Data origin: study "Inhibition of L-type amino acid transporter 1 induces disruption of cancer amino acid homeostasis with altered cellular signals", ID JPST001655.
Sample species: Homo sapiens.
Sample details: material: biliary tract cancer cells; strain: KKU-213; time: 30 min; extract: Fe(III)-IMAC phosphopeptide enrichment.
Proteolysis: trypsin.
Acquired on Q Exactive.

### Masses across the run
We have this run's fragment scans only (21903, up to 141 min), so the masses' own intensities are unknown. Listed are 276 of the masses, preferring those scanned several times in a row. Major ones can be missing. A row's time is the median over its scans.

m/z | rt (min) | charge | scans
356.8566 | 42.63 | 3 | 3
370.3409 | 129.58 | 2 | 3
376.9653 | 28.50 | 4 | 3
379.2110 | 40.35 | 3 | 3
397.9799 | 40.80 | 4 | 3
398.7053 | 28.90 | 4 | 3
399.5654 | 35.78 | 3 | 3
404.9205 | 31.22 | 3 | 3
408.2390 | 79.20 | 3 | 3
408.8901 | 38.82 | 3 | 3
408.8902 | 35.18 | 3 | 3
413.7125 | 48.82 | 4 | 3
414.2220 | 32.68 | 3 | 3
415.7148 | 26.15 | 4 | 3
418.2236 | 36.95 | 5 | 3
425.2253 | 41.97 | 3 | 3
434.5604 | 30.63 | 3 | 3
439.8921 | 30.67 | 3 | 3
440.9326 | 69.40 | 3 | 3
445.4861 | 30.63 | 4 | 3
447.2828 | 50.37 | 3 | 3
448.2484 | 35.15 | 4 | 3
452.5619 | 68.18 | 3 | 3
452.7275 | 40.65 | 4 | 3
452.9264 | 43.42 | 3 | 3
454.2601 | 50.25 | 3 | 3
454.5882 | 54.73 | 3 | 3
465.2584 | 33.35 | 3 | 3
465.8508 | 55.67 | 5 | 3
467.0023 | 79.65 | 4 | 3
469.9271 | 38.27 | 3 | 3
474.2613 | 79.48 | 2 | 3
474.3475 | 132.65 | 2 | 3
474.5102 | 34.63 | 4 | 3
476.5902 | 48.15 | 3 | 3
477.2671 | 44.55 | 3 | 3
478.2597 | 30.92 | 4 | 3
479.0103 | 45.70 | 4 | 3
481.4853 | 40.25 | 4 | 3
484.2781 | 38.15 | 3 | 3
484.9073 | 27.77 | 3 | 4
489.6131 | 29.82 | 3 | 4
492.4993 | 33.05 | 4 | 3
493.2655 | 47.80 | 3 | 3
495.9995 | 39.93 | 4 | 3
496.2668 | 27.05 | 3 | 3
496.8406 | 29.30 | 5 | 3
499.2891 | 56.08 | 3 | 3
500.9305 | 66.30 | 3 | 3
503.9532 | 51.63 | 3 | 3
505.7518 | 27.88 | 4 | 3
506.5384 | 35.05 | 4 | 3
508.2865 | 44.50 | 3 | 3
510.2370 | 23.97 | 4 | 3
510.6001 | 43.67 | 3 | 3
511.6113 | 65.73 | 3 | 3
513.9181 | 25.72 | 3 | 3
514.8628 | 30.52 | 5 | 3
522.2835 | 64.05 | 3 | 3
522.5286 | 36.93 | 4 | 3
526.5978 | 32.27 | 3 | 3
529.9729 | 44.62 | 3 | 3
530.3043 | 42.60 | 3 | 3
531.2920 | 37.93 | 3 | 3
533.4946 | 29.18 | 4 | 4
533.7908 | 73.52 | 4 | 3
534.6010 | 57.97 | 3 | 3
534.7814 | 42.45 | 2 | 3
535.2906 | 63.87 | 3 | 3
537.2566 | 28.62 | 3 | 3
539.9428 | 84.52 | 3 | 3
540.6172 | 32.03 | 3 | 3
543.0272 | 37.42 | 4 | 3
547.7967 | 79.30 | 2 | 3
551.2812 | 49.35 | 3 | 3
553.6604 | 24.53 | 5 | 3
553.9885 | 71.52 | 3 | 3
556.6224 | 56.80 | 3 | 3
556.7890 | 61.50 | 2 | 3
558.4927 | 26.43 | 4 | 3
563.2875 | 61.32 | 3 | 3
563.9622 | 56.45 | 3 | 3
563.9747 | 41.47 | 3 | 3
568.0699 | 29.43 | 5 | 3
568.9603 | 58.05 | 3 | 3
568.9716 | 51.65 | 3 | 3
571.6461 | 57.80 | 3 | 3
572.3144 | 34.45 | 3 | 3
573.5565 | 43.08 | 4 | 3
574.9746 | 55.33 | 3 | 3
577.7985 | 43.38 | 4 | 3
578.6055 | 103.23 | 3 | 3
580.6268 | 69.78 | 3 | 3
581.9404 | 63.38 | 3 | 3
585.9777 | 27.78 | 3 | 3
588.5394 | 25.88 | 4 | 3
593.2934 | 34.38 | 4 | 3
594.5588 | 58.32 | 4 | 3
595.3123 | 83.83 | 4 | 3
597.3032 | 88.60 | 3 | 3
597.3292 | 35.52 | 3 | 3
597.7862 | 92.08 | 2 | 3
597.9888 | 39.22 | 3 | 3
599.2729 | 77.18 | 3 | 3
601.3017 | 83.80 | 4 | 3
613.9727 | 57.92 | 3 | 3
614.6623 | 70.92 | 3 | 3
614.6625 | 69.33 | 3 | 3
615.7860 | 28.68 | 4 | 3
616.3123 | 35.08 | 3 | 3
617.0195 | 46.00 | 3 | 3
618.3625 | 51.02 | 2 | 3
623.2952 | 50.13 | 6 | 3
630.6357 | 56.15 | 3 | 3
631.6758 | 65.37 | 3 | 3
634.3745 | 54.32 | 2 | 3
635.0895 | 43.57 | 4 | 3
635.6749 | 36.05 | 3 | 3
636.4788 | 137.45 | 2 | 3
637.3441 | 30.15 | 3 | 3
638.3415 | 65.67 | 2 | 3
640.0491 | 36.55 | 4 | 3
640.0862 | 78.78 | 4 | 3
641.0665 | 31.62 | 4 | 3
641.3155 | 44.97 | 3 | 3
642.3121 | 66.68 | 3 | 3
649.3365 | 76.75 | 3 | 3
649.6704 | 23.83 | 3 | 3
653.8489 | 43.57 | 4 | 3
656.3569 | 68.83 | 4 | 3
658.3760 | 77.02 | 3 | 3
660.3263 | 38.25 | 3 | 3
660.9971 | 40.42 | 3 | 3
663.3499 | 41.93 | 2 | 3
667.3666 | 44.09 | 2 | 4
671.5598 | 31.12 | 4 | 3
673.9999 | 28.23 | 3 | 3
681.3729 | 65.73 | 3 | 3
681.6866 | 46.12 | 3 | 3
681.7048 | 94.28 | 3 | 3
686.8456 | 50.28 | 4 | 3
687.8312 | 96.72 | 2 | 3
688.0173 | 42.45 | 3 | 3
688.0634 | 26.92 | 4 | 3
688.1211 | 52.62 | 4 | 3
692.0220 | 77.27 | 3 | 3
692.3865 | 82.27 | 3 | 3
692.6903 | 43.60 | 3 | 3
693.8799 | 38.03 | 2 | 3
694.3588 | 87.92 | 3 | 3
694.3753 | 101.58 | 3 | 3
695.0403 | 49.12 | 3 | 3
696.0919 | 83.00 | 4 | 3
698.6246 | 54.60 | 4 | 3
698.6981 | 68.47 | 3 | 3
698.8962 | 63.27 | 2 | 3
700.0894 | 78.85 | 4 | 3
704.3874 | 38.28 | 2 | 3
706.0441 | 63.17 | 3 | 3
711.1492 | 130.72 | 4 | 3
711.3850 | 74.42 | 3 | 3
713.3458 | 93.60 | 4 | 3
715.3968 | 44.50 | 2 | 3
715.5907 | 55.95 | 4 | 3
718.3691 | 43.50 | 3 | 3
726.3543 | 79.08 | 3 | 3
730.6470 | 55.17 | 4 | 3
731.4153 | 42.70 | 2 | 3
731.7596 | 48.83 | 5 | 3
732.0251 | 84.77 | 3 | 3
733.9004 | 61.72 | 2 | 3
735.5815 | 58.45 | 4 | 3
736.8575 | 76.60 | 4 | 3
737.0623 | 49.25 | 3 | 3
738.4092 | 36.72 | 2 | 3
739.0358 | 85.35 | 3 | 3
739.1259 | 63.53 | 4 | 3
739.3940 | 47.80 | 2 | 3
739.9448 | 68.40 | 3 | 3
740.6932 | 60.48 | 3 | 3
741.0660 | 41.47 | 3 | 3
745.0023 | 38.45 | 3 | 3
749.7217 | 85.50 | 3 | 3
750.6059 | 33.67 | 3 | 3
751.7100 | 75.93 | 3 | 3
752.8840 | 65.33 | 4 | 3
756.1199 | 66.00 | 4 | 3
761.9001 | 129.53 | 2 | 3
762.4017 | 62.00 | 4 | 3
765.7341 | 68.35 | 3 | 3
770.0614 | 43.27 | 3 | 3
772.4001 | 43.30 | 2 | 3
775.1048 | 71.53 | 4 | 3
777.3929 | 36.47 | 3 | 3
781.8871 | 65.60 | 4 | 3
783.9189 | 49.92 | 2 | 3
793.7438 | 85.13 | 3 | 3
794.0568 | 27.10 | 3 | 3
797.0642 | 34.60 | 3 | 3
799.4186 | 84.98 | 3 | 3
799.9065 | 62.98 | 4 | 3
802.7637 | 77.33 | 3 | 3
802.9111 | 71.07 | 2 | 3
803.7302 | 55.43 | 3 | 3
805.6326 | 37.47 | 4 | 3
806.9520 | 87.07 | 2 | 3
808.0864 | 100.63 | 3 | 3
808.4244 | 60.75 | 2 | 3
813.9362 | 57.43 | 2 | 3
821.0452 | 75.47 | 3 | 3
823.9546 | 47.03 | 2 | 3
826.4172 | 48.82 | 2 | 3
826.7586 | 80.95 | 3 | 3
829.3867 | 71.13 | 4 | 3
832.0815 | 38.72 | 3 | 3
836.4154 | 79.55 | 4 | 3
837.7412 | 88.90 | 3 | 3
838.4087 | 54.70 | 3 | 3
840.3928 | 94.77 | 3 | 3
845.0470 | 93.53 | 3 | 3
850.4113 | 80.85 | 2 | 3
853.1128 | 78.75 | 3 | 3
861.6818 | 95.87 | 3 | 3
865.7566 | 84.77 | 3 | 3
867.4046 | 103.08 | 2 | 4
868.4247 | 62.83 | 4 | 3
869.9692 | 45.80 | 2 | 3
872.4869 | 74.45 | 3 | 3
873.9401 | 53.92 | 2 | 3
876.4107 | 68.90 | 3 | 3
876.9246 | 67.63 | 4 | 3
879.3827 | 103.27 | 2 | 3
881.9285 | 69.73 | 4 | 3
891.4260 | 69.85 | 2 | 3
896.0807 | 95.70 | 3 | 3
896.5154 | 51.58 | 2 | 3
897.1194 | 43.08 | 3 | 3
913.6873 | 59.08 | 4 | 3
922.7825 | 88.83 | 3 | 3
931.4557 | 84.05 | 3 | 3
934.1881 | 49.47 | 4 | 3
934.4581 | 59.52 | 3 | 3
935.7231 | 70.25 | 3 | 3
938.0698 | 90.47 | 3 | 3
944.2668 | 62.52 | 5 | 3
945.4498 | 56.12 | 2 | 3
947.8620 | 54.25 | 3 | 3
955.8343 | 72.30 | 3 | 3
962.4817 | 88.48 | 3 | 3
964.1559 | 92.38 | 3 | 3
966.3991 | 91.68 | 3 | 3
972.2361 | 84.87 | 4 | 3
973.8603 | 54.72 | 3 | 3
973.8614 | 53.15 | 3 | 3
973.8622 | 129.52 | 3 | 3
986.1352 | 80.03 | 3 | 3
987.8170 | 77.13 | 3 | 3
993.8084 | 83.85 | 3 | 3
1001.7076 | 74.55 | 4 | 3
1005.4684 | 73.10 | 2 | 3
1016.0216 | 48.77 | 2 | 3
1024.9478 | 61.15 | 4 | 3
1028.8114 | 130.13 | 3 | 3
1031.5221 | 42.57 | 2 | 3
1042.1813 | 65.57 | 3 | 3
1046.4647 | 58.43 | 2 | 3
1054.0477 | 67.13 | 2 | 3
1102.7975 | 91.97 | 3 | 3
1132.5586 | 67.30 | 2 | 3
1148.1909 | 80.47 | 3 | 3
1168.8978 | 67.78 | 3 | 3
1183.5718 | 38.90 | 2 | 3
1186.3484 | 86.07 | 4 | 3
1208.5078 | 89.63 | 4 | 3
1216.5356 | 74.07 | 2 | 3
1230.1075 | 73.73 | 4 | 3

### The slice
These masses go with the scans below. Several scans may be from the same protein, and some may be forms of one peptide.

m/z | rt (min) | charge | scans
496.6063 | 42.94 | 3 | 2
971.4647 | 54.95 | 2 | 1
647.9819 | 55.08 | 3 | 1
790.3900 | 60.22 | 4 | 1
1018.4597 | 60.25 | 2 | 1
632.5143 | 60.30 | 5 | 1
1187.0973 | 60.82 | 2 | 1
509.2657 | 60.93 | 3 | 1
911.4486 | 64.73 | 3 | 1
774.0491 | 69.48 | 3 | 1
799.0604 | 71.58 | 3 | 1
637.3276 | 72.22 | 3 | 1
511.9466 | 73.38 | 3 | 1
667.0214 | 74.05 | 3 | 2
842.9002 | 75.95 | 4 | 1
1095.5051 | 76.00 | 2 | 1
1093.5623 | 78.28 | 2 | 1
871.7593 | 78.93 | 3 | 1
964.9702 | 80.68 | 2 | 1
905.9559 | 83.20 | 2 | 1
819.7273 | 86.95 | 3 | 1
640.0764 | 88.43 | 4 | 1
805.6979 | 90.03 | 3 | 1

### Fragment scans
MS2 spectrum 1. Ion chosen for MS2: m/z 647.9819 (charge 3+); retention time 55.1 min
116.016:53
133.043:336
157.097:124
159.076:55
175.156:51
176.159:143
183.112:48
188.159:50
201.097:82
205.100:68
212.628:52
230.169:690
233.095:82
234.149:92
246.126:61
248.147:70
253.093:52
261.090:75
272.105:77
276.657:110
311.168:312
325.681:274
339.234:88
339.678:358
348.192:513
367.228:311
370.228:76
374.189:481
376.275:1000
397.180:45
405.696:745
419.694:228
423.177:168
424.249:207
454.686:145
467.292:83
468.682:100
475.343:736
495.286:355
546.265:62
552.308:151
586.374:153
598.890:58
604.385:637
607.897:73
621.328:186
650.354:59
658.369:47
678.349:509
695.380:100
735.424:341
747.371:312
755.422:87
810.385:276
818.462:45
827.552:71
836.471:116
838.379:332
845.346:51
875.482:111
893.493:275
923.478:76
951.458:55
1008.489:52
Annotated peaks: y1 at 376.275, y2 at 475.343, y3 at 604.385, y4 at 735.424, y5 at 836.471, y6 at 893.493, b1 at 367.228, b2 at 424.249, b2^2+ at 212.628, b3 at 495.286, b3^2+ at 248.147, b4 at 552.308, b4^2+ at 276.657, b7^2+ at 468.682, y3-18 at 586.374, y5-18 at 818.462, y6-18 at 875.482, b5-98 at 621.328, b5-98^2+ at 311.168, b6-98 at 678.349, b6-98^2+ at 339.678, b7-98 at 838.379, b7-98^2+ at 419.694, b8-98 at 951.458, b9-98 at 1008.489, a1 at 339.234, a3 at 467.292, GT internal at 159.076, TM-28 internal at 205.100, TM internal at 233.095, ME internal at 261.090, imm C(cam) at 133.043, intact tag at 230.169
Sequences that fit:
- [+229.1629]-HGAGS[+79.9663]GC[+57.0215]LGTMEVK[+229.1629] (prob. 0.99)
From: Partitioning defective 6 homolog beta (PARD6B, Q9BYG5)

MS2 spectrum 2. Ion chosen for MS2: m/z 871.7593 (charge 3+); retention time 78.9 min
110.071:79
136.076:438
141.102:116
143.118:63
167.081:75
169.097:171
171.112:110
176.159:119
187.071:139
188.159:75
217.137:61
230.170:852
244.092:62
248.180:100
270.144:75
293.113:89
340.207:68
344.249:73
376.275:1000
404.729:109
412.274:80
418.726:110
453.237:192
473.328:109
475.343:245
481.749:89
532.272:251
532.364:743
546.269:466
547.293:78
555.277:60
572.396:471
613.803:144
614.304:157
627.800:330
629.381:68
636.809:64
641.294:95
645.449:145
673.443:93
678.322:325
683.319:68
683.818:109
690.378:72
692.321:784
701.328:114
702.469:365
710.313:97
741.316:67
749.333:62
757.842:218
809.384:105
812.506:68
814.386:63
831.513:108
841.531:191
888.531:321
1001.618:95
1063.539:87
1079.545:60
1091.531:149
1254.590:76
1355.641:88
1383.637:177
Annotated peaks: y1 at 376.275, y2 at 475.343, y3 at 532.364, y4 at 645.449, y5 at 702.469, y6 at 831.513, y7 at 888.531, y8 at 1001.618, b5^2+ at 418.726, b10^2+ at 741.316, b4-17 at 690.378, b6-98^2+ at 453.237, b7-98^2+ at 481.749, b8-98 at 1091.531, b8-98^2+ at 546.269, b9-98 at 1254.590, b9-98^2+ at 627.800, b10-98 at 1383.637, b10-98^2+ at 692.321, b11-98^2+ at 757.842, b12-98^2+ at 814.386, LG-28 internal at 143.118, LG internal at 171.112, GE internal at 187.071, GEG internal at 244.092, YE internal at 293.113, imm Y at 136.076, intact tag at 230.170
Sequences that fit:
- [+229.1629]-RTGYES[+79.9663]GEYEMLGEGLGVK[+229.1629] (prob. 0.99)
From: Dynactin subunit 2 (DCTN2, Q13561)

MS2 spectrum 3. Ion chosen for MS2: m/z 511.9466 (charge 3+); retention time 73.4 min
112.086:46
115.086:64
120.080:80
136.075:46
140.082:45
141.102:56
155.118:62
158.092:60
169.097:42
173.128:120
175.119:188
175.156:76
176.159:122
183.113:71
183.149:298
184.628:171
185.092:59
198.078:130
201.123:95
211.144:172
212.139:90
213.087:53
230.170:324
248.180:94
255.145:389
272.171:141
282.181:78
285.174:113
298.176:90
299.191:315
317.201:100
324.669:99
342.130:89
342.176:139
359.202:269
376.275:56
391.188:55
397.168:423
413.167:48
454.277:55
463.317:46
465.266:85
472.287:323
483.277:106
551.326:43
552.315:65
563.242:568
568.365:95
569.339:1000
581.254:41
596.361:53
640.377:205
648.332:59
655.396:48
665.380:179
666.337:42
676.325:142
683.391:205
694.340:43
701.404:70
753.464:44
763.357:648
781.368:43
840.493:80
Annotated peaks: y1 at 175.119, y2 at 272.171, y3 at 359.202, y4 at 472.287, y5 at 569.339, y5^2+ at 285.174, y6 at 640.377, y7 at 753.464, y8 at 840.493, b1 at 397.168, b3 at 581.254, b4 at 694.340, b5 at 781.368, y1-17 at 158.092, y2-17 at 255.145, y3-17 at 342.176, y4-18 at 454.277, y5-18 at 551.326, y5-17 at 552.315, b3-98 at 483.277, b3-18 at 563.242, b4-98 at 596.361, b4-18 at 676.325, b5-98 at 683.391, b5-18 at 763.357, a4 at 666.337, AP-28 internal at 141.102, AP internal at 169.097, SL-28 internal at 173.128, SL-18 internal at 183.113, PL-28 internal at 183.149, PS internal at 185.092, SL internal at 201.123, PL internal at 211.144, LAP internal at 282.181, PSL internal at 298.176, imm R-17 at 112.086, intact tag at 230.170
Sequences that fit:
- [+229.1629]-S[+79.9663]PSLSLAPLSPR (prob. 0.99)
From: Connector enhancer of kinase suppressor of ras 1 (CNKSR1, Q969H4)

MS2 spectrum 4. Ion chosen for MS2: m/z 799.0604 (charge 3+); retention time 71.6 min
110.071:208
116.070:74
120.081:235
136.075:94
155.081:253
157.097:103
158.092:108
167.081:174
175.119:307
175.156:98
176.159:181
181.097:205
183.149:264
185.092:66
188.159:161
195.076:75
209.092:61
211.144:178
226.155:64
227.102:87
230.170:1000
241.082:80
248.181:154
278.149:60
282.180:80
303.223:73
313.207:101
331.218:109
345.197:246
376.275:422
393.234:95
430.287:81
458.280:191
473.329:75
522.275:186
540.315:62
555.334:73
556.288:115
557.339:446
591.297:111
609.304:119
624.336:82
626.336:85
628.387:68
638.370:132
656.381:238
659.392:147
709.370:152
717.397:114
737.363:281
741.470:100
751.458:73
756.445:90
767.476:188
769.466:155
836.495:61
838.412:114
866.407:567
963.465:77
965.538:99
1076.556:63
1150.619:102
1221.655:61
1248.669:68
Annotated peaks: y1 at 175.119, y5 at 557.339, y7 at 767.476, b1 at 393.234, b2 at 522.275, b3 at 609.304, b4 at 737.363, b5 at 866.407, b6 at 963.465, y1-17 at 158.092, y5-17 at 540.315, y8-98 at 836.495, y9-98 at 965.538, y11-98 at 1150.619, y12-98 at 1221.655, b3-18 at 591.297, a4 at 709.370, a5 at 838.412, PLA internal at 282.180, imm Y at 136.075, intact tag at 230.170
Sequences that fit:
- [+229.1629]-YESQEPLAGQES[+79.9663]PLPLATR (prob. 0.99)
From: 182 kDa tankyrase-1-binding protein (TNKS1BP1, Q9C0C2)

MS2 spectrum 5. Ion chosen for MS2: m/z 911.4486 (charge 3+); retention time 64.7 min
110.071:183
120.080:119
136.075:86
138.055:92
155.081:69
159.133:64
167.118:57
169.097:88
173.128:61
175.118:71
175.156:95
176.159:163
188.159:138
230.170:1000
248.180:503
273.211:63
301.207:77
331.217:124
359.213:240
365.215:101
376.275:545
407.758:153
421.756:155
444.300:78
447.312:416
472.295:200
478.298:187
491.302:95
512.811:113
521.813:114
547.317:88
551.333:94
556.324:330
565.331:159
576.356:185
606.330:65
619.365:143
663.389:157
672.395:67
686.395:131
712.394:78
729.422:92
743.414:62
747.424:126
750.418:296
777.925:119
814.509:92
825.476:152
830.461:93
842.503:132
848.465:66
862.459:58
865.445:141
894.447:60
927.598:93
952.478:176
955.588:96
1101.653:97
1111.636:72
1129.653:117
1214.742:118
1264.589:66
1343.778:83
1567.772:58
Annotated peaks: no assignments
Sequences that fit: not identified

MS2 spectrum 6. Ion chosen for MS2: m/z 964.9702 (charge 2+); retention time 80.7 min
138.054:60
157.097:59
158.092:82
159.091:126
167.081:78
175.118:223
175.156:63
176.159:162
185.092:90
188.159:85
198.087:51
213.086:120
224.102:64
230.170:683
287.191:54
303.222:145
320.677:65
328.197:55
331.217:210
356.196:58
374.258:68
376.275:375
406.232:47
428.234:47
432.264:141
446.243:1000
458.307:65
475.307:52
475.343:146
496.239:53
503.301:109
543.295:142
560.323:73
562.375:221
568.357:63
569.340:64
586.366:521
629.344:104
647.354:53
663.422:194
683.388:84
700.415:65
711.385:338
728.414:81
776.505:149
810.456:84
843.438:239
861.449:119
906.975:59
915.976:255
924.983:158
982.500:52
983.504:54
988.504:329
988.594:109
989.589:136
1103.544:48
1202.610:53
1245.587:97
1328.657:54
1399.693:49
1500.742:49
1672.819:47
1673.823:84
Annotated peaks: y1 at 175.118, y4 at 458.307, y5 at 586.366, y9 at 1103.544, y10 at 1202.610, b1 at 331.217, b2 at 432.264, b3 at 503.301, b4 at 560.323, y1-17 at 158.092, y3-17 at 328.197, y5-17 at 569.340, y6-18 at 683.388, y12-98 at 1328.657, y13-98 at 1399.693, y14-98 at 1500.742, b5-98 at 629.344, b6-98 at 728.414, b7-98 at 843.438, b10-98 at 1245.587, a1 at 303.222, a3 at 475.307, prec-98^2+ at 915.976, imm W at 159.091, intact tag at 230.170
Sequences that fit:
- [+229.1629]-TTAGS[+79.9663]VDWTDQLGLR (prob. 0.99)
From: 182 kDa tankyrase-1-binding protein (TNKS1BP1, Q9C0C2)

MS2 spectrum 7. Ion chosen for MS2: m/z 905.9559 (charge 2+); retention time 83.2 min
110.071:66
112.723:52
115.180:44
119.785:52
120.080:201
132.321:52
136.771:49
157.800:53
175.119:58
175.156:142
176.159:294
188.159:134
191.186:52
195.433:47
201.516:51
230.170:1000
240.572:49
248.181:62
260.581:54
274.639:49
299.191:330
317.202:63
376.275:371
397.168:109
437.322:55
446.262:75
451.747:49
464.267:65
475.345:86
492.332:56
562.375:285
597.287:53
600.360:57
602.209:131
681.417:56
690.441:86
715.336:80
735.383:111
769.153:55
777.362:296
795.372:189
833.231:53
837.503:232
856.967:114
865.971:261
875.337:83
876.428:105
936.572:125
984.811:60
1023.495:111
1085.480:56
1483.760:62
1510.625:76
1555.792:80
Annotated peaks: y1 at 376.275, y2 at 475.345, y3 at 562.375, y4 at 690.441, y5 at 837.503, y6 at 936.572, b1 at 397.168, b5 at 875.337, b2-98 at 446.262, b5-98 at 777.362, b6-98 at 876.428, b7-98 at 1023.495, prec-98^2+ at 856.967, imm F at 120.080, intact tag at 230.170
Sequences that fit:
- [+229.1629]-S[+79.9663]FSEDVFQSVK[+229.1629] (prob. 0.60)
- [+229.1629]-SFS[+79.9663]EDVFQSVK[+229.1629] (prob. 0.40)
From: A-kinase anchor protein 11 (AKAP11, Q9UKA4)

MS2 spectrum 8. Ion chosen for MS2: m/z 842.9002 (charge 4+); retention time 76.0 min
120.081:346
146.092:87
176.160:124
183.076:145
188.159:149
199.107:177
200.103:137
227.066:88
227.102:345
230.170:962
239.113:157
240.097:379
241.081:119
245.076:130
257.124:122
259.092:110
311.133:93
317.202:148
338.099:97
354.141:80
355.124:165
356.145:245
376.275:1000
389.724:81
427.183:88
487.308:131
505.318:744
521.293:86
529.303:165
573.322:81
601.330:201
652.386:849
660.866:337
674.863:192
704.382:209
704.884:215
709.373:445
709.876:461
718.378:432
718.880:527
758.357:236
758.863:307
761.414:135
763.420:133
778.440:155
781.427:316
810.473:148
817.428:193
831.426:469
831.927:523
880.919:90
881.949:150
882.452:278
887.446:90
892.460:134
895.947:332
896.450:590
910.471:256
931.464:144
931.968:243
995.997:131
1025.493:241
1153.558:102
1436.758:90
Annotated peaks: y1 at 376.275, y2 at 505.318, y3 at 652.386, y4 at 781.427, y5 at 910.471, y6 at 1025.493, y7 at 1153.558, b1 at 317.202, b3 at 521.293, b5 at 778.440, b5^2+ at 389.724, y2-18 at 487.308, y4-18 at 763.420, y5-18 at 892.460, b5-17 at 761.414, b8-98^2+ at 529.303, b10-98^2+ at 601.330, b11-98^2+ at 674.863, b12-98^2+ at 718.378, b12-18^2+ at 758.357, b14-98^2+ at 831.426, b15-98^2+ at 895.947, b16-98^2+ at 931.464, PE-28 internal at 199.107, AQ internal at 200.103, DE-18 internal at 227.066, PE internal at 227.102, EE-18 internal at 241.081, DE internal at 245.076, QQ internal at 257.124, EE internal at 259.092, PEE internal at 356.145, PEEA internal at 427.183, imm F at 120.081, intact tag at 230.170, b12-98^2+ isotope at 718.880, b12-18^2+ isotope at 758.863, b14-98^2+ isotope at 831.927, b15-98^2+ isotope at 896.450, b16-98^2+ isotope at 931.968
Sequences that fit:
- [+229.1629]-SFGTRPLS[+79.9663]SGFSPEEAQQQDEEFEK[+229.1629] (prob. 0.90)
- [+229.1629]-SFGTRPLSS[+79.9663]GFSPEEAQQQDEEFEK[+229.1629] (prob. 0.10)
From: 182 kDa tankyrase-1-binding protein (TNKS1BP1, Q9C0C2)

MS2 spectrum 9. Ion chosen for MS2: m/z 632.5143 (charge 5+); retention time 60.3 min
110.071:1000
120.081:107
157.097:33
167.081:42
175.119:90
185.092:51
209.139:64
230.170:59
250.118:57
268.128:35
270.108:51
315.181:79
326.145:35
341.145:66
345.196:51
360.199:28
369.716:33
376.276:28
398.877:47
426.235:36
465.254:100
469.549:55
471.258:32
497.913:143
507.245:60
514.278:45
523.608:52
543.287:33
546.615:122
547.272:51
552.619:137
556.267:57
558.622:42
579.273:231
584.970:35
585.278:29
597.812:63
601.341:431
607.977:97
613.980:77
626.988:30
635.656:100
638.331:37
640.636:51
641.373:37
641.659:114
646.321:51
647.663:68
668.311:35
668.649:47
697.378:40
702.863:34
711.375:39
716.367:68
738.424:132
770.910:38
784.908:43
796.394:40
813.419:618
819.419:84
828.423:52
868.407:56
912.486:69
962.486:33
Annotated peaks: y1 at 175.119, y3 at 360.199, y6 at 601.341, y7 at 716.367, y8 at 813.419, y16^3+ at 547.272, y17^3+ at 584.970, b1 at 345.196, b4^2+ at 315.181, b12^3+ at 469.549, b13^3+ at 507.245, b14^3+ at 556.267, b15^3+ at 585.278, y8-17 at 796.394, y13-17^2+ at 646.321, b10-98^2+ at 597.812, b13-98^2+ at 711.375, b14-98^2+ at 784.908, b15-98^2+ at 828.423, b15-18^2+ at 868.407, SP-28 internal at 157.097, SP-18 internal at 167.081, SP internal at 185.092, PDG internal at 270.108, PDGA internal at 341.145, imm H at 110.071, imm F at 120.081, intact tag at 230.170
Sequences that fit:
- [+229.1629]-DAGRPGERGS[+79.9663]GGLFSPSTAHVPDGALGQR (prob. 0.90)
From: 182 kDa tankyrase-1-binding protein (TNKS1BP1, Q9C0C2)

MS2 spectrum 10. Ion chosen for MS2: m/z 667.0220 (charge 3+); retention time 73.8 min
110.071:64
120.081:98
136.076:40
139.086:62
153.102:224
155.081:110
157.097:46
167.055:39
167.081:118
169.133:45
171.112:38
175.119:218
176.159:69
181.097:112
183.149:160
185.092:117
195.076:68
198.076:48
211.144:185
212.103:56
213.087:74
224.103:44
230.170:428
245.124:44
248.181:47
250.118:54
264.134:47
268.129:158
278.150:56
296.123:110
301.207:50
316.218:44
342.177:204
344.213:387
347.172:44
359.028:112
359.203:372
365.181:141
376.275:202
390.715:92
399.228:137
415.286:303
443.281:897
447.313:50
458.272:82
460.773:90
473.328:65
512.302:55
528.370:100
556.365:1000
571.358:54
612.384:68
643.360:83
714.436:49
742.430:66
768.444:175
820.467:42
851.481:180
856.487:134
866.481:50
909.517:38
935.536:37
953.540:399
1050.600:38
Annotated peaks: y1 at 175.119, y3 at 359.203, y4 at 458.272, y5 at 571.358, y8 at 856.487, y9 at 953.540, y10 at 1050.600, b1 at 344.213, b2 at 443.281, b3 at 556.365, b5 at 768.444, y2-17 at 245.124, y3-17 at 342.177, y9-18 at 935.536, b6-98 at 851.481, a1 at 316.218, a2 at 415.286, a3 at 528.370, PS-28 internal at 157.097, PS-18 internal at 167.081, IP-28 internal at 183.149, PS internal at 185.092, IP internal at 211.144, PD internal at 213.087, intact tag at 230.170
Sequences that fit:
- [+229.1629]-NVIPDT[+79.9663]PPSTPLVPSR (prob. 0.99)
From: A-kinase anchor protein 11 (AKAP11, Q9UKA4)

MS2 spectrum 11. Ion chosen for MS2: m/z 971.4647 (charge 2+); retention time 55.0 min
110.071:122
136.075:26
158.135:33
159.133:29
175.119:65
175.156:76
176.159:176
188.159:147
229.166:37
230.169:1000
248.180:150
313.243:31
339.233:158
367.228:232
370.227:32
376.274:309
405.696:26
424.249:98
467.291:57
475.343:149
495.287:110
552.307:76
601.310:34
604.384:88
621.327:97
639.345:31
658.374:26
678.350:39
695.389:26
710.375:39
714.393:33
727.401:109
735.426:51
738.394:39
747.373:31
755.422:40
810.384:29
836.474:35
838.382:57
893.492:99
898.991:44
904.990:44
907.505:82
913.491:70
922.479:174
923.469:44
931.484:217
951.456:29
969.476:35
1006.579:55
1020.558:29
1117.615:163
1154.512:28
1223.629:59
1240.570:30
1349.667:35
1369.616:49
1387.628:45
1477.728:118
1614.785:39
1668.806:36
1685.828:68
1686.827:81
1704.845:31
The same neutral mass as scan 1, at another charge and at about the same time. The peaks in common include scan 1's b3, b4, y1, y2, y3, y4, y5 and y6.
Annotated peaks: y1 at 376.274, y2 at 475.343, y3 at 604.384, y4 at 735.426, y5 at 836.474, y6 at 893.492, y7 at 1006.579, y9 at 1223.629, b1 at 367.228, b2 at 424.249, b3 at 495.287, b4 at 552.307, y11-98 at 1349.667, y13-98 at 1477.728, b5-98 at 621.327, b6-98 at 678.350, b7-98 at 838.382, b8-98 at 951.456, b11-98 at 1240.570, b12-98 at 1369.616, a1 at 339.233, a3 at 467.291, prec-98^2+ at 922.479, imm H at 110.071, intact tag at 230.169
Sequences that fit:
- [+229.1629]-HGAGS[+79.9663]GC[+57.0215]LGTMEVK[+229.1629] (prob. 0.90)
From: Partitioning defective 6 homolog beta (PARD6B, Q9BYG5)

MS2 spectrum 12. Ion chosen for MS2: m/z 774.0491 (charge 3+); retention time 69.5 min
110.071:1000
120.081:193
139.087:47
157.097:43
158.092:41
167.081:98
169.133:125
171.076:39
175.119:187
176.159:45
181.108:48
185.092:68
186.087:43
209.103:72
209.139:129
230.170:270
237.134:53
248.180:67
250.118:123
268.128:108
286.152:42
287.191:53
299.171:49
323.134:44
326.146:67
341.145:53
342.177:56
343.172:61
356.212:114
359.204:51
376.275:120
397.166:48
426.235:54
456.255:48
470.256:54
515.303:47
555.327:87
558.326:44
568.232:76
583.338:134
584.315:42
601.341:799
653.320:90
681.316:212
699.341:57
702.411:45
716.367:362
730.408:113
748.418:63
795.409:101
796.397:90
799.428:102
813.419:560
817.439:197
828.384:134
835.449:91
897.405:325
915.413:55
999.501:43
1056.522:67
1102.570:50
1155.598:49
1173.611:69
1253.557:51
Compared with scan 9, this peptide measures about 838.41 Da lighter. The peaks in common include that scan's y1, y6, y7 and y8.
Annotated peaks: y1 at 175.119, y6 at 601.341, y7 at 716.367, y8 at 813.419, b1 at 287.191, b4 at 568.232, b5 at 681.316, b6 at 828.384, b7 at 915.413, y1-17 at 158.092, y2-17 at 286.152, y3-17 at 343.172, y4-17 at 456.255, y6-17 at 584.315, y7-17 at 699.341, y8-18 at 795.409, y8-17 at 796.397, b2-98 at 356.212, b4-98 at 470.256, b5-98 at 583.338, b6-98 at 730.408, b7-98 at 817.439, b7-18 at 897.405, b10-98 at 1102.570, b11-98 at 1173.611, a5 at 653.320, SP-28 internal at 157.097, SP-18 internal at 167.081, AH-28 internal at 181.108, SP internal at 185.092, GQ internal at 186.087, AH internal at 209.103, HV-28 internal at 209.139, HV internal at 237.134, LGQ internal at 299.171, PDGA internal at 341.145, imm H at 110.071, imm F at 120.081, intact tag at 230.170
Sequences that fit:
- [+229.1629]-GS[+79.9663]GGLFSPSTAHVPDGALGQR (prob. 0.99)
From: 182 kDa tankyrase-1-binding protein (TNKS1BP1, Q9C0C2)

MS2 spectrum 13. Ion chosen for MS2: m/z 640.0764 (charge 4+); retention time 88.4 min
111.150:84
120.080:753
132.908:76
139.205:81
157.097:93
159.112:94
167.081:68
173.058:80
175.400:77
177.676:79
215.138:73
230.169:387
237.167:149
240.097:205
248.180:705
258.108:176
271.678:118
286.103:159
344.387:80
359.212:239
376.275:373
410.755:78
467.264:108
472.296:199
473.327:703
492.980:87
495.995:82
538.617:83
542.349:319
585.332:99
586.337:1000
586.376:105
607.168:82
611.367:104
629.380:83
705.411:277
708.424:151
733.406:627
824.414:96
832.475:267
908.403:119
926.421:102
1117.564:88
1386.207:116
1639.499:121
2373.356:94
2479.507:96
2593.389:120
Annotated peaks: y1 at 376.275, y2 at 473.327, y2^2+ at 237.167, y5 at 824.414, b1 at 359.212, b2 at 472.296, b3 at 586.337, b4 at 733.406, b5 at 832.475, y3-98 at 542.349, y3-98^2+ at 271.678, y4-98 at 629.380, b8-18 at 1117.564, a4 at 705.411, EQ-18 internal at 240.097, EQ internal at 258.108, imm F at 120.080, intact tag at 230.169
Sequences that fit:
- [+229.1629]-ELNFVTDSVEQELPSS[+79.9663]PK[+229.1629] (prob. 0.99)
From: Centrosomal protein of 76 kDa (CEP76, Q8TAP6)

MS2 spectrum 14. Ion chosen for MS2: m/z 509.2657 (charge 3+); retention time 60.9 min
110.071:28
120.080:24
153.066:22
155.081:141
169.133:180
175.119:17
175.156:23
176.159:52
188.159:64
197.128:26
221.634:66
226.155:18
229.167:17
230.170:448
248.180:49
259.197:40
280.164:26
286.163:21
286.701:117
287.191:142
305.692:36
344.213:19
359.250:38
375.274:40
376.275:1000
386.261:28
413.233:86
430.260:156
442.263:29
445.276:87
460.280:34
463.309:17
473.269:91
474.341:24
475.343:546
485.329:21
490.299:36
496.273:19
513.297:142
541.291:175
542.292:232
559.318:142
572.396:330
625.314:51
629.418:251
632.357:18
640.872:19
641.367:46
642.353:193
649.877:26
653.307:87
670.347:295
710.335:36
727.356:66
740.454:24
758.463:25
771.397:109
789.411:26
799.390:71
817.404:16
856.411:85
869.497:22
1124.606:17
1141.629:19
Annotated peaks: y1 at 376.275, y2 at 475.343, y3 at 572.396, y3^2+ at 286.701, y4 at 629.418, y5 at 758.463, b1 at 287.191, b2 at 473.269, y1-17 at 359.250, y5-18 at 740.454, y6-17 at 869.497, b3-98 at 542.292, b4-98 at 670.347, b5-98 at 799.390, b6-98 at 856.411, a1 at 259.197, a2 at 445.276, GP internal at 155.081, PV-28 internal at 169.133, PV internal at 197.128, intact tag at 230.170
Sequences that fit:
- [+229.1629]-GWS[+79.9663]QEGPVK[+229.1629] (prob. 0.99)
From: 182 kDa tankyrase-1-binding protein (TNKS1BP1, Q9C0C2)

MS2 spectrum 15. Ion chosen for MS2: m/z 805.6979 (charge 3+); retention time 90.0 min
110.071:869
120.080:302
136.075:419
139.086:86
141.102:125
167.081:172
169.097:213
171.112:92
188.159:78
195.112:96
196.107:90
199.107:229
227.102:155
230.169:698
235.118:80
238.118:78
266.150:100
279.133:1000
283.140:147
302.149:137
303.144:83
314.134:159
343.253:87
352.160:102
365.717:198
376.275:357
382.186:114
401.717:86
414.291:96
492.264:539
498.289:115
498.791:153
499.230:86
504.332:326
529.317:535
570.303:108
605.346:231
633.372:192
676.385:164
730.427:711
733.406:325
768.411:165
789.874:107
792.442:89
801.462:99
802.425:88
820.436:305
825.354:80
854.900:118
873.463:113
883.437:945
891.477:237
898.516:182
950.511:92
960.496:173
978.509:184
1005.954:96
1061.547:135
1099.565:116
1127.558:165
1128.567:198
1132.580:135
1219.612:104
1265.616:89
Annotated peaks: y2 at 279.133, b1 at 343.253, b2 at 414.291, b3 at 529.317, b4 at 676.385, b5 at 733.406, b6 at 820.436, b7 at 891.477, b8 at 978.509, b6-18 at 802.425, b7-18 at 873.463, b8-18 at 960.496, b9-64 at 1061.547, b10-64 at 1132.580, a6 at 792.442, a8 at 950.511, PAN internal at 283.140, imm F at 120.080, imm Y at 136.075, intact tag at 230.169
Sequences that fit:
- [+229.1629]-LADFGSASM[+15.9949]AS[+79.9663]PANSFVGTPY (prob. 0.70)
- [+229.1629]-LADFGSASM[+15.9949]ASPANSFVGT[+79.9663]PY (prob. 0.10)
- [+229.1629]-LADFGSASM[+15.9949]ASPANS[+79.9663]FVGTPY (prob. 0.10)
From: Serine/threonine-protein kinase TAO1 (TAOK1, Q7L7X3) (or a close relative)

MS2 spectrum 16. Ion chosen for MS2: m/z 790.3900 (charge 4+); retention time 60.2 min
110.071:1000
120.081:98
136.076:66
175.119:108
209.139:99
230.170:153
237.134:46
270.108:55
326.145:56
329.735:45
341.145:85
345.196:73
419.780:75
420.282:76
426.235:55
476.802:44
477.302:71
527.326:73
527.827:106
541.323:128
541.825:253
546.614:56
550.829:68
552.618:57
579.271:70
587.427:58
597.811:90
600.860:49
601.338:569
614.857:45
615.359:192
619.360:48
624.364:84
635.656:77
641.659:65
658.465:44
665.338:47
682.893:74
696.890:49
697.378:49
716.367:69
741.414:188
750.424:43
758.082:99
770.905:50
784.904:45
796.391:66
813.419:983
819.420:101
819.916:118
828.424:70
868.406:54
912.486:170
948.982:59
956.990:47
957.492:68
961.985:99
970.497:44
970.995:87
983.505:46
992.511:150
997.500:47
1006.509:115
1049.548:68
The same neutral mass as scan 9, at another charge and at about the same time. Recurring here: that scan's b1, y1, y6, y7 and y8.
Annotated peaks: y1 at 175.119, y6 at 601.338, y7 at 716.367, y8 at 813.419, y10 at 1049.548, b1 at 345.196, y8-17 at 796.391, b10-98^2+ at 597.811, b14-98^2+ at 784.904, b15-98^2+ at 828.424, b15-18^2+ at 868.406, b18-98^2+ at 970.995, b19-98^2+ at 1006.509, HV-28 internal at 209.139, HV internal at 237.134, PDG internal at 270.108, PDGA internal at 341.145, imm H at 110.071, imm F at 120.081, intact tag at 230.170
Sequences that fit:
- [+229.1629]-DAGRPGERGS[+79.9663]GGLFSPSTAHVPDGALGQR (prob. 0.80)
- [+229.1629]-DAGRPGERGSGGLFS[+79.9663]PSTAHVPDGALGQR (prob. 0.10)
From: 182 kDa tankyrase-1-binding protein (TNKS1BP1, Q9C0C2)

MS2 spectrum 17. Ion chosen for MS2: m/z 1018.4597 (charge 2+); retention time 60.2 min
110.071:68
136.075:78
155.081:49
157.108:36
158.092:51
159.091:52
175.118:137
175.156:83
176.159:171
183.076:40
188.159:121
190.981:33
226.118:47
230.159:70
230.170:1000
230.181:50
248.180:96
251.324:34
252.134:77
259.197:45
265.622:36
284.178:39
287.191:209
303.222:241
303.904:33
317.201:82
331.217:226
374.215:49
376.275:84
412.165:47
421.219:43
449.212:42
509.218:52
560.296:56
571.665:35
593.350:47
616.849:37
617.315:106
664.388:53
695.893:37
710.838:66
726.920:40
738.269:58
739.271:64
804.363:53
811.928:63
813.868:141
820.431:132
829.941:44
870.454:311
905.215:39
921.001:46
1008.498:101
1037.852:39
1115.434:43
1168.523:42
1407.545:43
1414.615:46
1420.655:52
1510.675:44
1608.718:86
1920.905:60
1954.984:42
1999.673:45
Annotated peaks: y1 at 175.118, y3 at 374.215, y4 at 560.296, y5 at 617.315, y8 at 870.454, b1 at 331.217, y1-18 at 157.108, y1-17 at 158.092, y14-98 at 1510.675, y15-98^2+ at 804.363, a1 at 303.222, PPG internal at 252.134, PGPC[+57.0215] internal at 412.165, PPGPC[+57.0215] internal at 509.218, imm W at 159.091, intact tag at 230.170
Sequences that fit:
- [+229.1629]-TPPGPC[+57.0215]C[+57.0215]S[+79.9663]PGVGWAQR (prob. 0.90)
From: Cytoplasmic tRNA 2-thiolation protein 2 (CTU2, Q2VPK5)

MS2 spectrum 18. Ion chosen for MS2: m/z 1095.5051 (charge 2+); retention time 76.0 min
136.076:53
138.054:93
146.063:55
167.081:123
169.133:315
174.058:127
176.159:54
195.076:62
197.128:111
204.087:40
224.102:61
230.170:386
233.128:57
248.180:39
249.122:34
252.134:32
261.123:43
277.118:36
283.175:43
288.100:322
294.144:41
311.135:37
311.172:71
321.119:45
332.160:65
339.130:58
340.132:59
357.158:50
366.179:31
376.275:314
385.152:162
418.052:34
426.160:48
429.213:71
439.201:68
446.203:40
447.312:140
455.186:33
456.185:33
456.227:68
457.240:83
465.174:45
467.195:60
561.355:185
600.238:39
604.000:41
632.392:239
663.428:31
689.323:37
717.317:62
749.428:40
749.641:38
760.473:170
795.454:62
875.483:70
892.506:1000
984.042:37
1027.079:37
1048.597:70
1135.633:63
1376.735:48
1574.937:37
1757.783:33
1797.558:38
Annotated peaks: y1 at 376.275, y2 at 447.312, y3 at 561.355, y4 at 632.392, y5 at 795.454, y6 at 892.506, y8 at 1048.597, y9 at 1135.633, y12 at 1376.735, b1 at 174.058, b2 at 288.100, b3 at 385.152, y6-17 at 875.483, b4-17 at 467.195, a1 at 146.063, a3 at 357.158, PV-28 internal at 169.133, PV internal at 197.128, PY-28 internal at 233.128, PY internal at 261.123, NPV internal at 311.172, PYA internal at 332.160, PYAN internal at 446.203, imm Y at 136.076, intact tag at 230.170
Sequences that fit:
- [+42.0106]-MNPVYS[+79.9663]PGSSGVPYANAK[+229.1629] (prob. 0.85)
From: Myelin-associated neurite-outgrowth inhibitor (FAM168B, A1KXE4)

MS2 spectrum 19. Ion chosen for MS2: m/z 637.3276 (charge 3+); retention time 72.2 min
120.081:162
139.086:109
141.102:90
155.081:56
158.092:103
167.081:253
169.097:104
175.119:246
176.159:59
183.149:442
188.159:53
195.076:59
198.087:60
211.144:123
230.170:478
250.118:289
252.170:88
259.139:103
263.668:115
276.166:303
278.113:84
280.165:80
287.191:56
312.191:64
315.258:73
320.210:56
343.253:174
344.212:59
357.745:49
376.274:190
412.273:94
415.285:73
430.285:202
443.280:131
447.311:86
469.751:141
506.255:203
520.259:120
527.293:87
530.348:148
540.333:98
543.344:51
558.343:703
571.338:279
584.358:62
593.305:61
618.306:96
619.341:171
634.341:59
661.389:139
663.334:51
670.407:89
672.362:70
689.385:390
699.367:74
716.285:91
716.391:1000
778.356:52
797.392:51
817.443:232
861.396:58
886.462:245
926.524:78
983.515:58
Annotated peaks: y1 at 175.119, y2 at 276.166, y4 at 506.255, y5 at 619.341, y6 at 716.391, y8 at 926.524, b1 at 343.253, b2 at 430.285, b3 at 558.343, b4 at 689.385, b5 at 817.443, y1-17 at 158.092, y2-17 at 259.139, y6-17 at 699.367, b2-18 at 412.273, b3-18 at 540.333, b4-17 at 672.362, b6-98 at 886.462, b7-98 at 983.515, a1 at 315.258, a3 at 530.348, a4 at 661.389, PI-28 internal at 183.149, PI internal at 211.144, PLT internal at 312.191, intact tag at 230.170
Sequences that fit:
- [+229.1629]-LSQMQS[+79.9663]PIPLTETR (prob. 0.99)
From: Cytoplasmic tRNA 2-thiolation protein 2 (CTU2, Q2VPK5)

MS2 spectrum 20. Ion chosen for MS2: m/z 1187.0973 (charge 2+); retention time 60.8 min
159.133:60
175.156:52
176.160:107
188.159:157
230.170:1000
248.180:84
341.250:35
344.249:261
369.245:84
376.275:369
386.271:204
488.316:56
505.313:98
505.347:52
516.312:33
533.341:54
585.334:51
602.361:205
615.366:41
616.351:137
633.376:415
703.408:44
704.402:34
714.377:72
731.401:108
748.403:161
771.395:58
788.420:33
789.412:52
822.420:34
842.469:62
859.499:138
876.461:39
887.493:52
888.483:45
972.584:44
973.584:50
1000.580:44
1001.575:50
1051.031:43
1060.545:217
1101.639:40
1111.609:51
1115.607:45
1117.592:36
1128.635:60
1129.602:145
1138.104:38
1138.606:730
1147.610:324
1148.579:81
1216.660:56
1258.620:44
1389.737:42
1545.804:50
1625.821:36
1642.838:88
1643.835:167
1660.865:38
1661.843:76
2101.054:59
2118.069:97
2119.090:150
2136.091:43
Annotated peaks: y1 at 376.275, y2 at 505.313, y3 at 633.376, y4 at 748.403, y5 at 876.461, y7 at 1060.545, b1 at 386.271, b2 at 533.341, y3-18 at 615.366, y3-17 at 616.351, y9-17 at 1258.620, b2-17 at 516.312, b3-98 at 602.361, b4-98 at 731.401, b5-98 at 788.420, b6-98 at 887.493, b7-98 at 1000.580, b8-98 at 1128.635, b13-98 at 1642.838, a2 at 505.347, prec-98^2+ at 1138.104, intact tag at 230.170, b7-98 isotope at 1001.575, b13-98 isotope at 1643.835
Sequences that fit:
- [+229.1629]-RFS[+79.9663]EGVLQSPSQDQEK[+229.1629] (prob. 0.80)
- [+229.1629]-RFSEGVLQS[+79.9663]PSQDQEK[+229.1629] (prob. 0.15)
From: 182 kDa tankyrase-1-binding protein (TNKS1BP1, Q9C0C2)

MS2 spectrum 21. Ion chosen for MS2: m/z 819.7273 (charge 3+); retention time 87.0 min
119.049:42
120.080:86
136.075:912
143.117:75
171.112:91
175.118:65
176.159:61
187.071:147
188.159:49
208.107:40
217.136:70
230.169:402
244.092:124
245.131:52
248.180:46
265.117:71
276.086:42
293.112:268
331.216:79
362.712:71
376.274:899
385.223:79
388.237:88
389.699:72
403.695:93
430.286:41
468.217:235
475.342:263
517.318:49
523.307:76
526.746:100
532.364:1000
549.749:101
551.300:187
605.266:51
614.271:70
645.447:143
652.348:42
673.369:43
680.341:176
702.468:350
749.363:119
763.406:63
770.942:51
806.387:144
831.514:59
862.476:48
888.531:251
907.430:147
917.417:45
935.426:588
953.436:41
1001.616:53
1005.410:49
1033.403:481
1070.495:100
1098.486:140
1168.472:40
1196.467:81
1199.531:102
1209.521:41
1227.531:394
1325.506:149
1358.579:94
Against scan 2, the neutral mass is about 156.10 Da lighter. The peaks in common include that scan's y1, y2, y3, y4, y5, y6, y7 and y8.
Annotated peaks: y1 at 376.274, y2 at 475.342, y3 at 532.364, y4 at 645.447, y5 at 702.468, y6 at 831.514, y7 at 888.531, y8 at 1001.616, b1 at 331.216, b2 at 388.237, b3 at 551.300, b4 at 680.341, b7 at 1033.403, b8 at 1196.467, b9 at 1325.506, b5-98 at 749.363, b6-98 at 806.387, b7-98 at 935.426, b8-98 at 1098.486, b9-98 at 1227.531, b10-98 at 1358.579, a3 at 523.307, a4 at 652.348, a7 at 1005.410, a8 at 1168.472, LG-28 internal at 143.117, LG internal at 171.112, GE internal at 187.071, ML-28 internal at 217.136, GEG internal at 244.092, ML internal at 245.131, YE-28 internal at 265.117, YE internal at 293.112, imm Y at 136.075, intact tag at 230.169
Sequences that fit:
- [+229.1629]-TGYES[+79.9663]GEYEMLGEGLGVK[+229.1629] (prob. 0.99)
From: Dynactin subunit 2 (DCTN2, Q13561)

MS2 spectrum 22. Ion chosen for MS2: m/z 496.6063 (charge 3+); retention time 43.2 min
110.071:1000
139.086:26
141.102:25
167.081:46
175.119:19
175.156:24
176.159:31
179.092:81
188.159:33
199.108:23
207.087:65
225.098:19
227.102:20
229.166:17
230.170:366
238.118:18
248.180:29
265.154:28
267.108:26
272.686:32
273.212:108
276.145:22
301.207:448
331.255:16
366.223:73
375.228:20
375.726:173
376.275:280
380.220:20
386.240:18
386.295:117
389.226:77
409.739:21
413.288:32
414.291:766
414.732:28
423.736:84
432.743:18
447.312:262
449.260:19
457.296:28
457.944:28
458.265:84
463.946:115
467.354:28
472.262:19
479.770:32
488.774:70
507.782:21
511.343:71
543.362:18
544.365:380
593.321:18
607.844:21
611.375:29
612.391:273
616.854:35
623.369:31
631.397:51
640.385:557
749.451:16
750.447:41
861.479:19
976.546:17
Annotated peaks: y1 at 376.275, y2 at 447.312, y3 at 544.365, y3^2+ at 272.686, b1 at 301.207, b2 at 414.291, b3 at 511.343, b4 at 640.385, b5^2+ at 389.226, y5-98 at 750.447, y5-98^2+ at 375.726, y7-98 at 976.546, y7-98^2+ at 488.774, b5-18^2+ at 380.220, b6-98^2+ at 423.736, b7-98^2+ at 472.262, b8-98^2+ at 507.782, a1 at 273.212, a2 at 386.295, a4 at 612.391, prec-98^3+ at 463.946, PE-28 internal at 199.108, PE internal at 227.102, EH internal at 267.108, imm H at 110.071, intact tag at 230.170
Sequences that fit:
- [+229.1629]-ALPEHS[+79.9663]PAK[+229.1629] (prob. 0.99)
From: MAPK-interacting and spindle-stabilizing protein-like (MAPK1IP1L, Q8NDC0)

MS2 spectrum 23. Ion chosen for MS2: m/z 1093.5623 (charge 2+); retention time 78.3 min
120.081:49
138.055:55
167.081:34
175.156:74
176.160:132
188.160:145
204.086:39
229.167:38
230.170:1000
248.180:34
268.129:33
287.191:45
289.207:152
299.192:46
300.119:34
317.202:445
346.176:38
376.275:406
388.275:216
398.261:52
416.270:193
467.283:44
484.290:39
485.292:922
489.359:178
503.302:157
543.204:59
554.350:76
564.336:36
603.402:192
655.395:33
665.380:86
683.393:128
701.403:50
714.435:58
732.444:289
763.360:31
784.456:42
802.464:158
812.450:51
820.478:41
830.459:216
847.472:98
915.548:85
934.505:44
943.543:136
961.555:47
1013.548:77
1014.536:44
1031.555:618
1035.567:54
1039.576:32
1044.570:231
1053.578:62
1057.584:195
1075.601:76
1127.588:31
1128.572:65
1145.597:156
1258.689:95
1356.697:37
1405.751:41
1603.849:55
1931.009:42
Annotated peaks: y1 at 376.275, y2 at 489.359, y3 at 603.402, y4 at 732.444, y5 at 847.472, y6 at 934.505, y7 at 1031.555, y8 at 1145.597, y9 at 1258.689, y10 at 1405.751, y12 at 1603.849, b1 at 317.202, b2 at 416.270, y4-18 at 714.435, y7-18 at 1013.548, y7-17 at 1014.536, y8-18 at 1127.588, y8-17 at 1128.572, b2-18 at 398.261, b3-98 at 485.292, b5-98 at 683.393, b5-18 at 763.360, b6-98 at 830.459, b7-98 at 943.543, b8-98 at 1057.584, b11-98 at 1356.697, a1 at 289.207, a2 at 388.275, prec-98^2+ at 1044.570, PSD internal at 300.119, PTF internal at 346.176, PSDEN internal at 543.204, imm F at 120.081, intact tag at 230.170
Sequences that fit:
- [+229.1629]-SVS[+79.9663]PTFLNPSDENLK[+229.1629] (prob. 0.90)
- [+229.1629]-SVSPT[+79.9663]FLNPSDENLK[+229.1629] (prob. 0.10)
From: A-kinase anchor protein 11 (AKAP11, Q9UKA4)

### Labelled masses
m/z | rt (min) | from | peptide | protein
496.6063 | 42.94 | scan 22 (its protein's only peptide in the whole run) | [+229.1629]-ALPEHS[+79.9663]PAK[+229.1629] | MAPK1IP1L (rests on one peptide)
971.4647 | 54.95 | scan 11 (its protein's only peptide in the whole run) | [+229.1629]-HGAGS[+79.9663]GC[+57.0215]LGTMEVK[+229.1629] | PARD6B (rests on one peptide)
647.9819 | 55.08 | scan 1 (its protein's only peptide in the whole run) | [+229.1629]-HGAGS[+79.9663]GC[+57.0215]LGTMEVK[+229.1629] | PARD6B (rests on one peptide)
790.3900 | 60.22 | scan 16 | [+229.1629]-DAGRPGERGS[+79.9663]GGLFSPSTAHVPDGALGQR (site uncertain) | TNKS1BP1
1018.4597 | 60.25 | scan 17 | [+229.1629]-TPPGPC[+57.0215]C[+57.0215]S[+79.9663]PGVGWAQR | CTU2
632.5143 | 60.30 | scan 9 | [+229.1629]-DAGRPGERGS[+79.9663]GGLFSPSTAHVPDGALGQR | TNKS1BP1
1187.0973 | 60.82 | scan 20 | [+229.1629]-RFS[+79.9663]EGVLQSPSQDQEK[+229.1629] (site uncertain) | TNKS1BP1
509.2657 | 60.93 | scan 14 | [+229.1629]-GWS[+79.9663]QEGPVK[+229.1629] | TNKS1BP1
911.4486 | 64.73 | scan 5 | unlabelled | -
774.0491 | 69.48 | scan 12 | [+229.1629]-GS[+79.9663]GGLFSPSTAHVPDGALGQR | TNKS1BP1
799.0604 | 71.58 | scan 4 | [+229.1629]-YESQEPLAGQES[+79.9663]PLPLATR | TNKS1BP1
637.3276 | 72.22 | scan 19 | [+229.1629]-LSQMQS[+79.9663]PIPLTETR | CTU2
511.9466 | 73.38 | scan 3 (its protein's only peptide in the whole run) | [+229.1629]-S[+79.9663]PSLSLAPLSPR | CNKSR1 (rests on one peptide)
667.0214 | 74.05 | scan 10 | [+229.1629]-NVIPDT[+79.9663]PPSTPLVPSR | AKAP11
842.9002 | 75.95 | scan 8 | [+229.1629]-SFGTRPLS[+79.9663]SGFSPEEAQQQDEEFEK[+229.1629] (site uncertain) | TNKS1BP1
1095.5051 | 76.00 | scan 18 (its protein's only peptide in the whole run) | [+42.0106]-MNPVYS[+79.9663]PGSSGVPYANAK[+229.1629] | FAM168B (rests on one peptide)
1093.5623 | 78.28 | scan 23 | [+229.1629]-SVS[+79.9663]PTFLNPSDENLK[+229.1629] (site uncertain) | AKAP11
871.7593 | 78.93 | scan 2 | [+229.1629]-RTGYES[+79.9663]GEYEMLGEGLGVK[+229.1629] | DCTN2
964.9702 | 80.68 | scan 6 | [+229.1629]-TTAGS[+79.9663]VDWTDQLGLR | TNKS1BP1
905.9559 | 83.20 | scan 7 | [+229.1629]-S[+79.9663]FSEDVFQSVK[+229.1629] (site uncertain) | AKAP11
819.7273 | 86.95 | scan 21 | [+229.1629]-TGYES[+79.9663]GEYEMLGEGLGVK[+229.1629] | DCTN2
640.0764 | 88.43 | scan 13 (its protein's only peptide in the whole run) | [+229.1629]-ELNFVTDSVEQELPSS[+79.9663]PK[+229.1629] | CEP76 (rests on one peptide)
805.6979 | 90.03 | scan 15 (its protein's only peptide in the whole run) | [+229.1629]-LADFGSASM[+15.9949]AS[+79.9663]PANSFVGTPY (site uncertain) | TAOK1 (or a close relative) (rests on one peptide)

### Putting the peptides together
- Scans 2 and 21: 2 peptides of Dynactin subunit 2 (DCTN2, Q13561). These scans cover residues 78-96 of its 401 residues.
- Scans 4, 6, 8, 9, 12, 14, 16 and 20: 7 peptides of 182 kDa tankyrase-1-binding protein (TNKS1BP1, Q9C0C2). These scans cover residues 219-227, 427-442, 590-608, 976-1000, 1015-1043 and 1154-1168 of its 1729 residues.
- Scans 7, 10 and 23: 3 peptides of A-kinase anchor protein 11 (AKAP11, Q9UKA4). These scans cover residues 18-28, 1095-1110 and 1240-1254 of its 1901 residues.
- Scans 17 and 19: 2 peptides of Cytoplasmic tRNA 2-thiolation protein 2 (CTU2, Q2VPK5). These scans cover residues 414-443 of its 515 residues.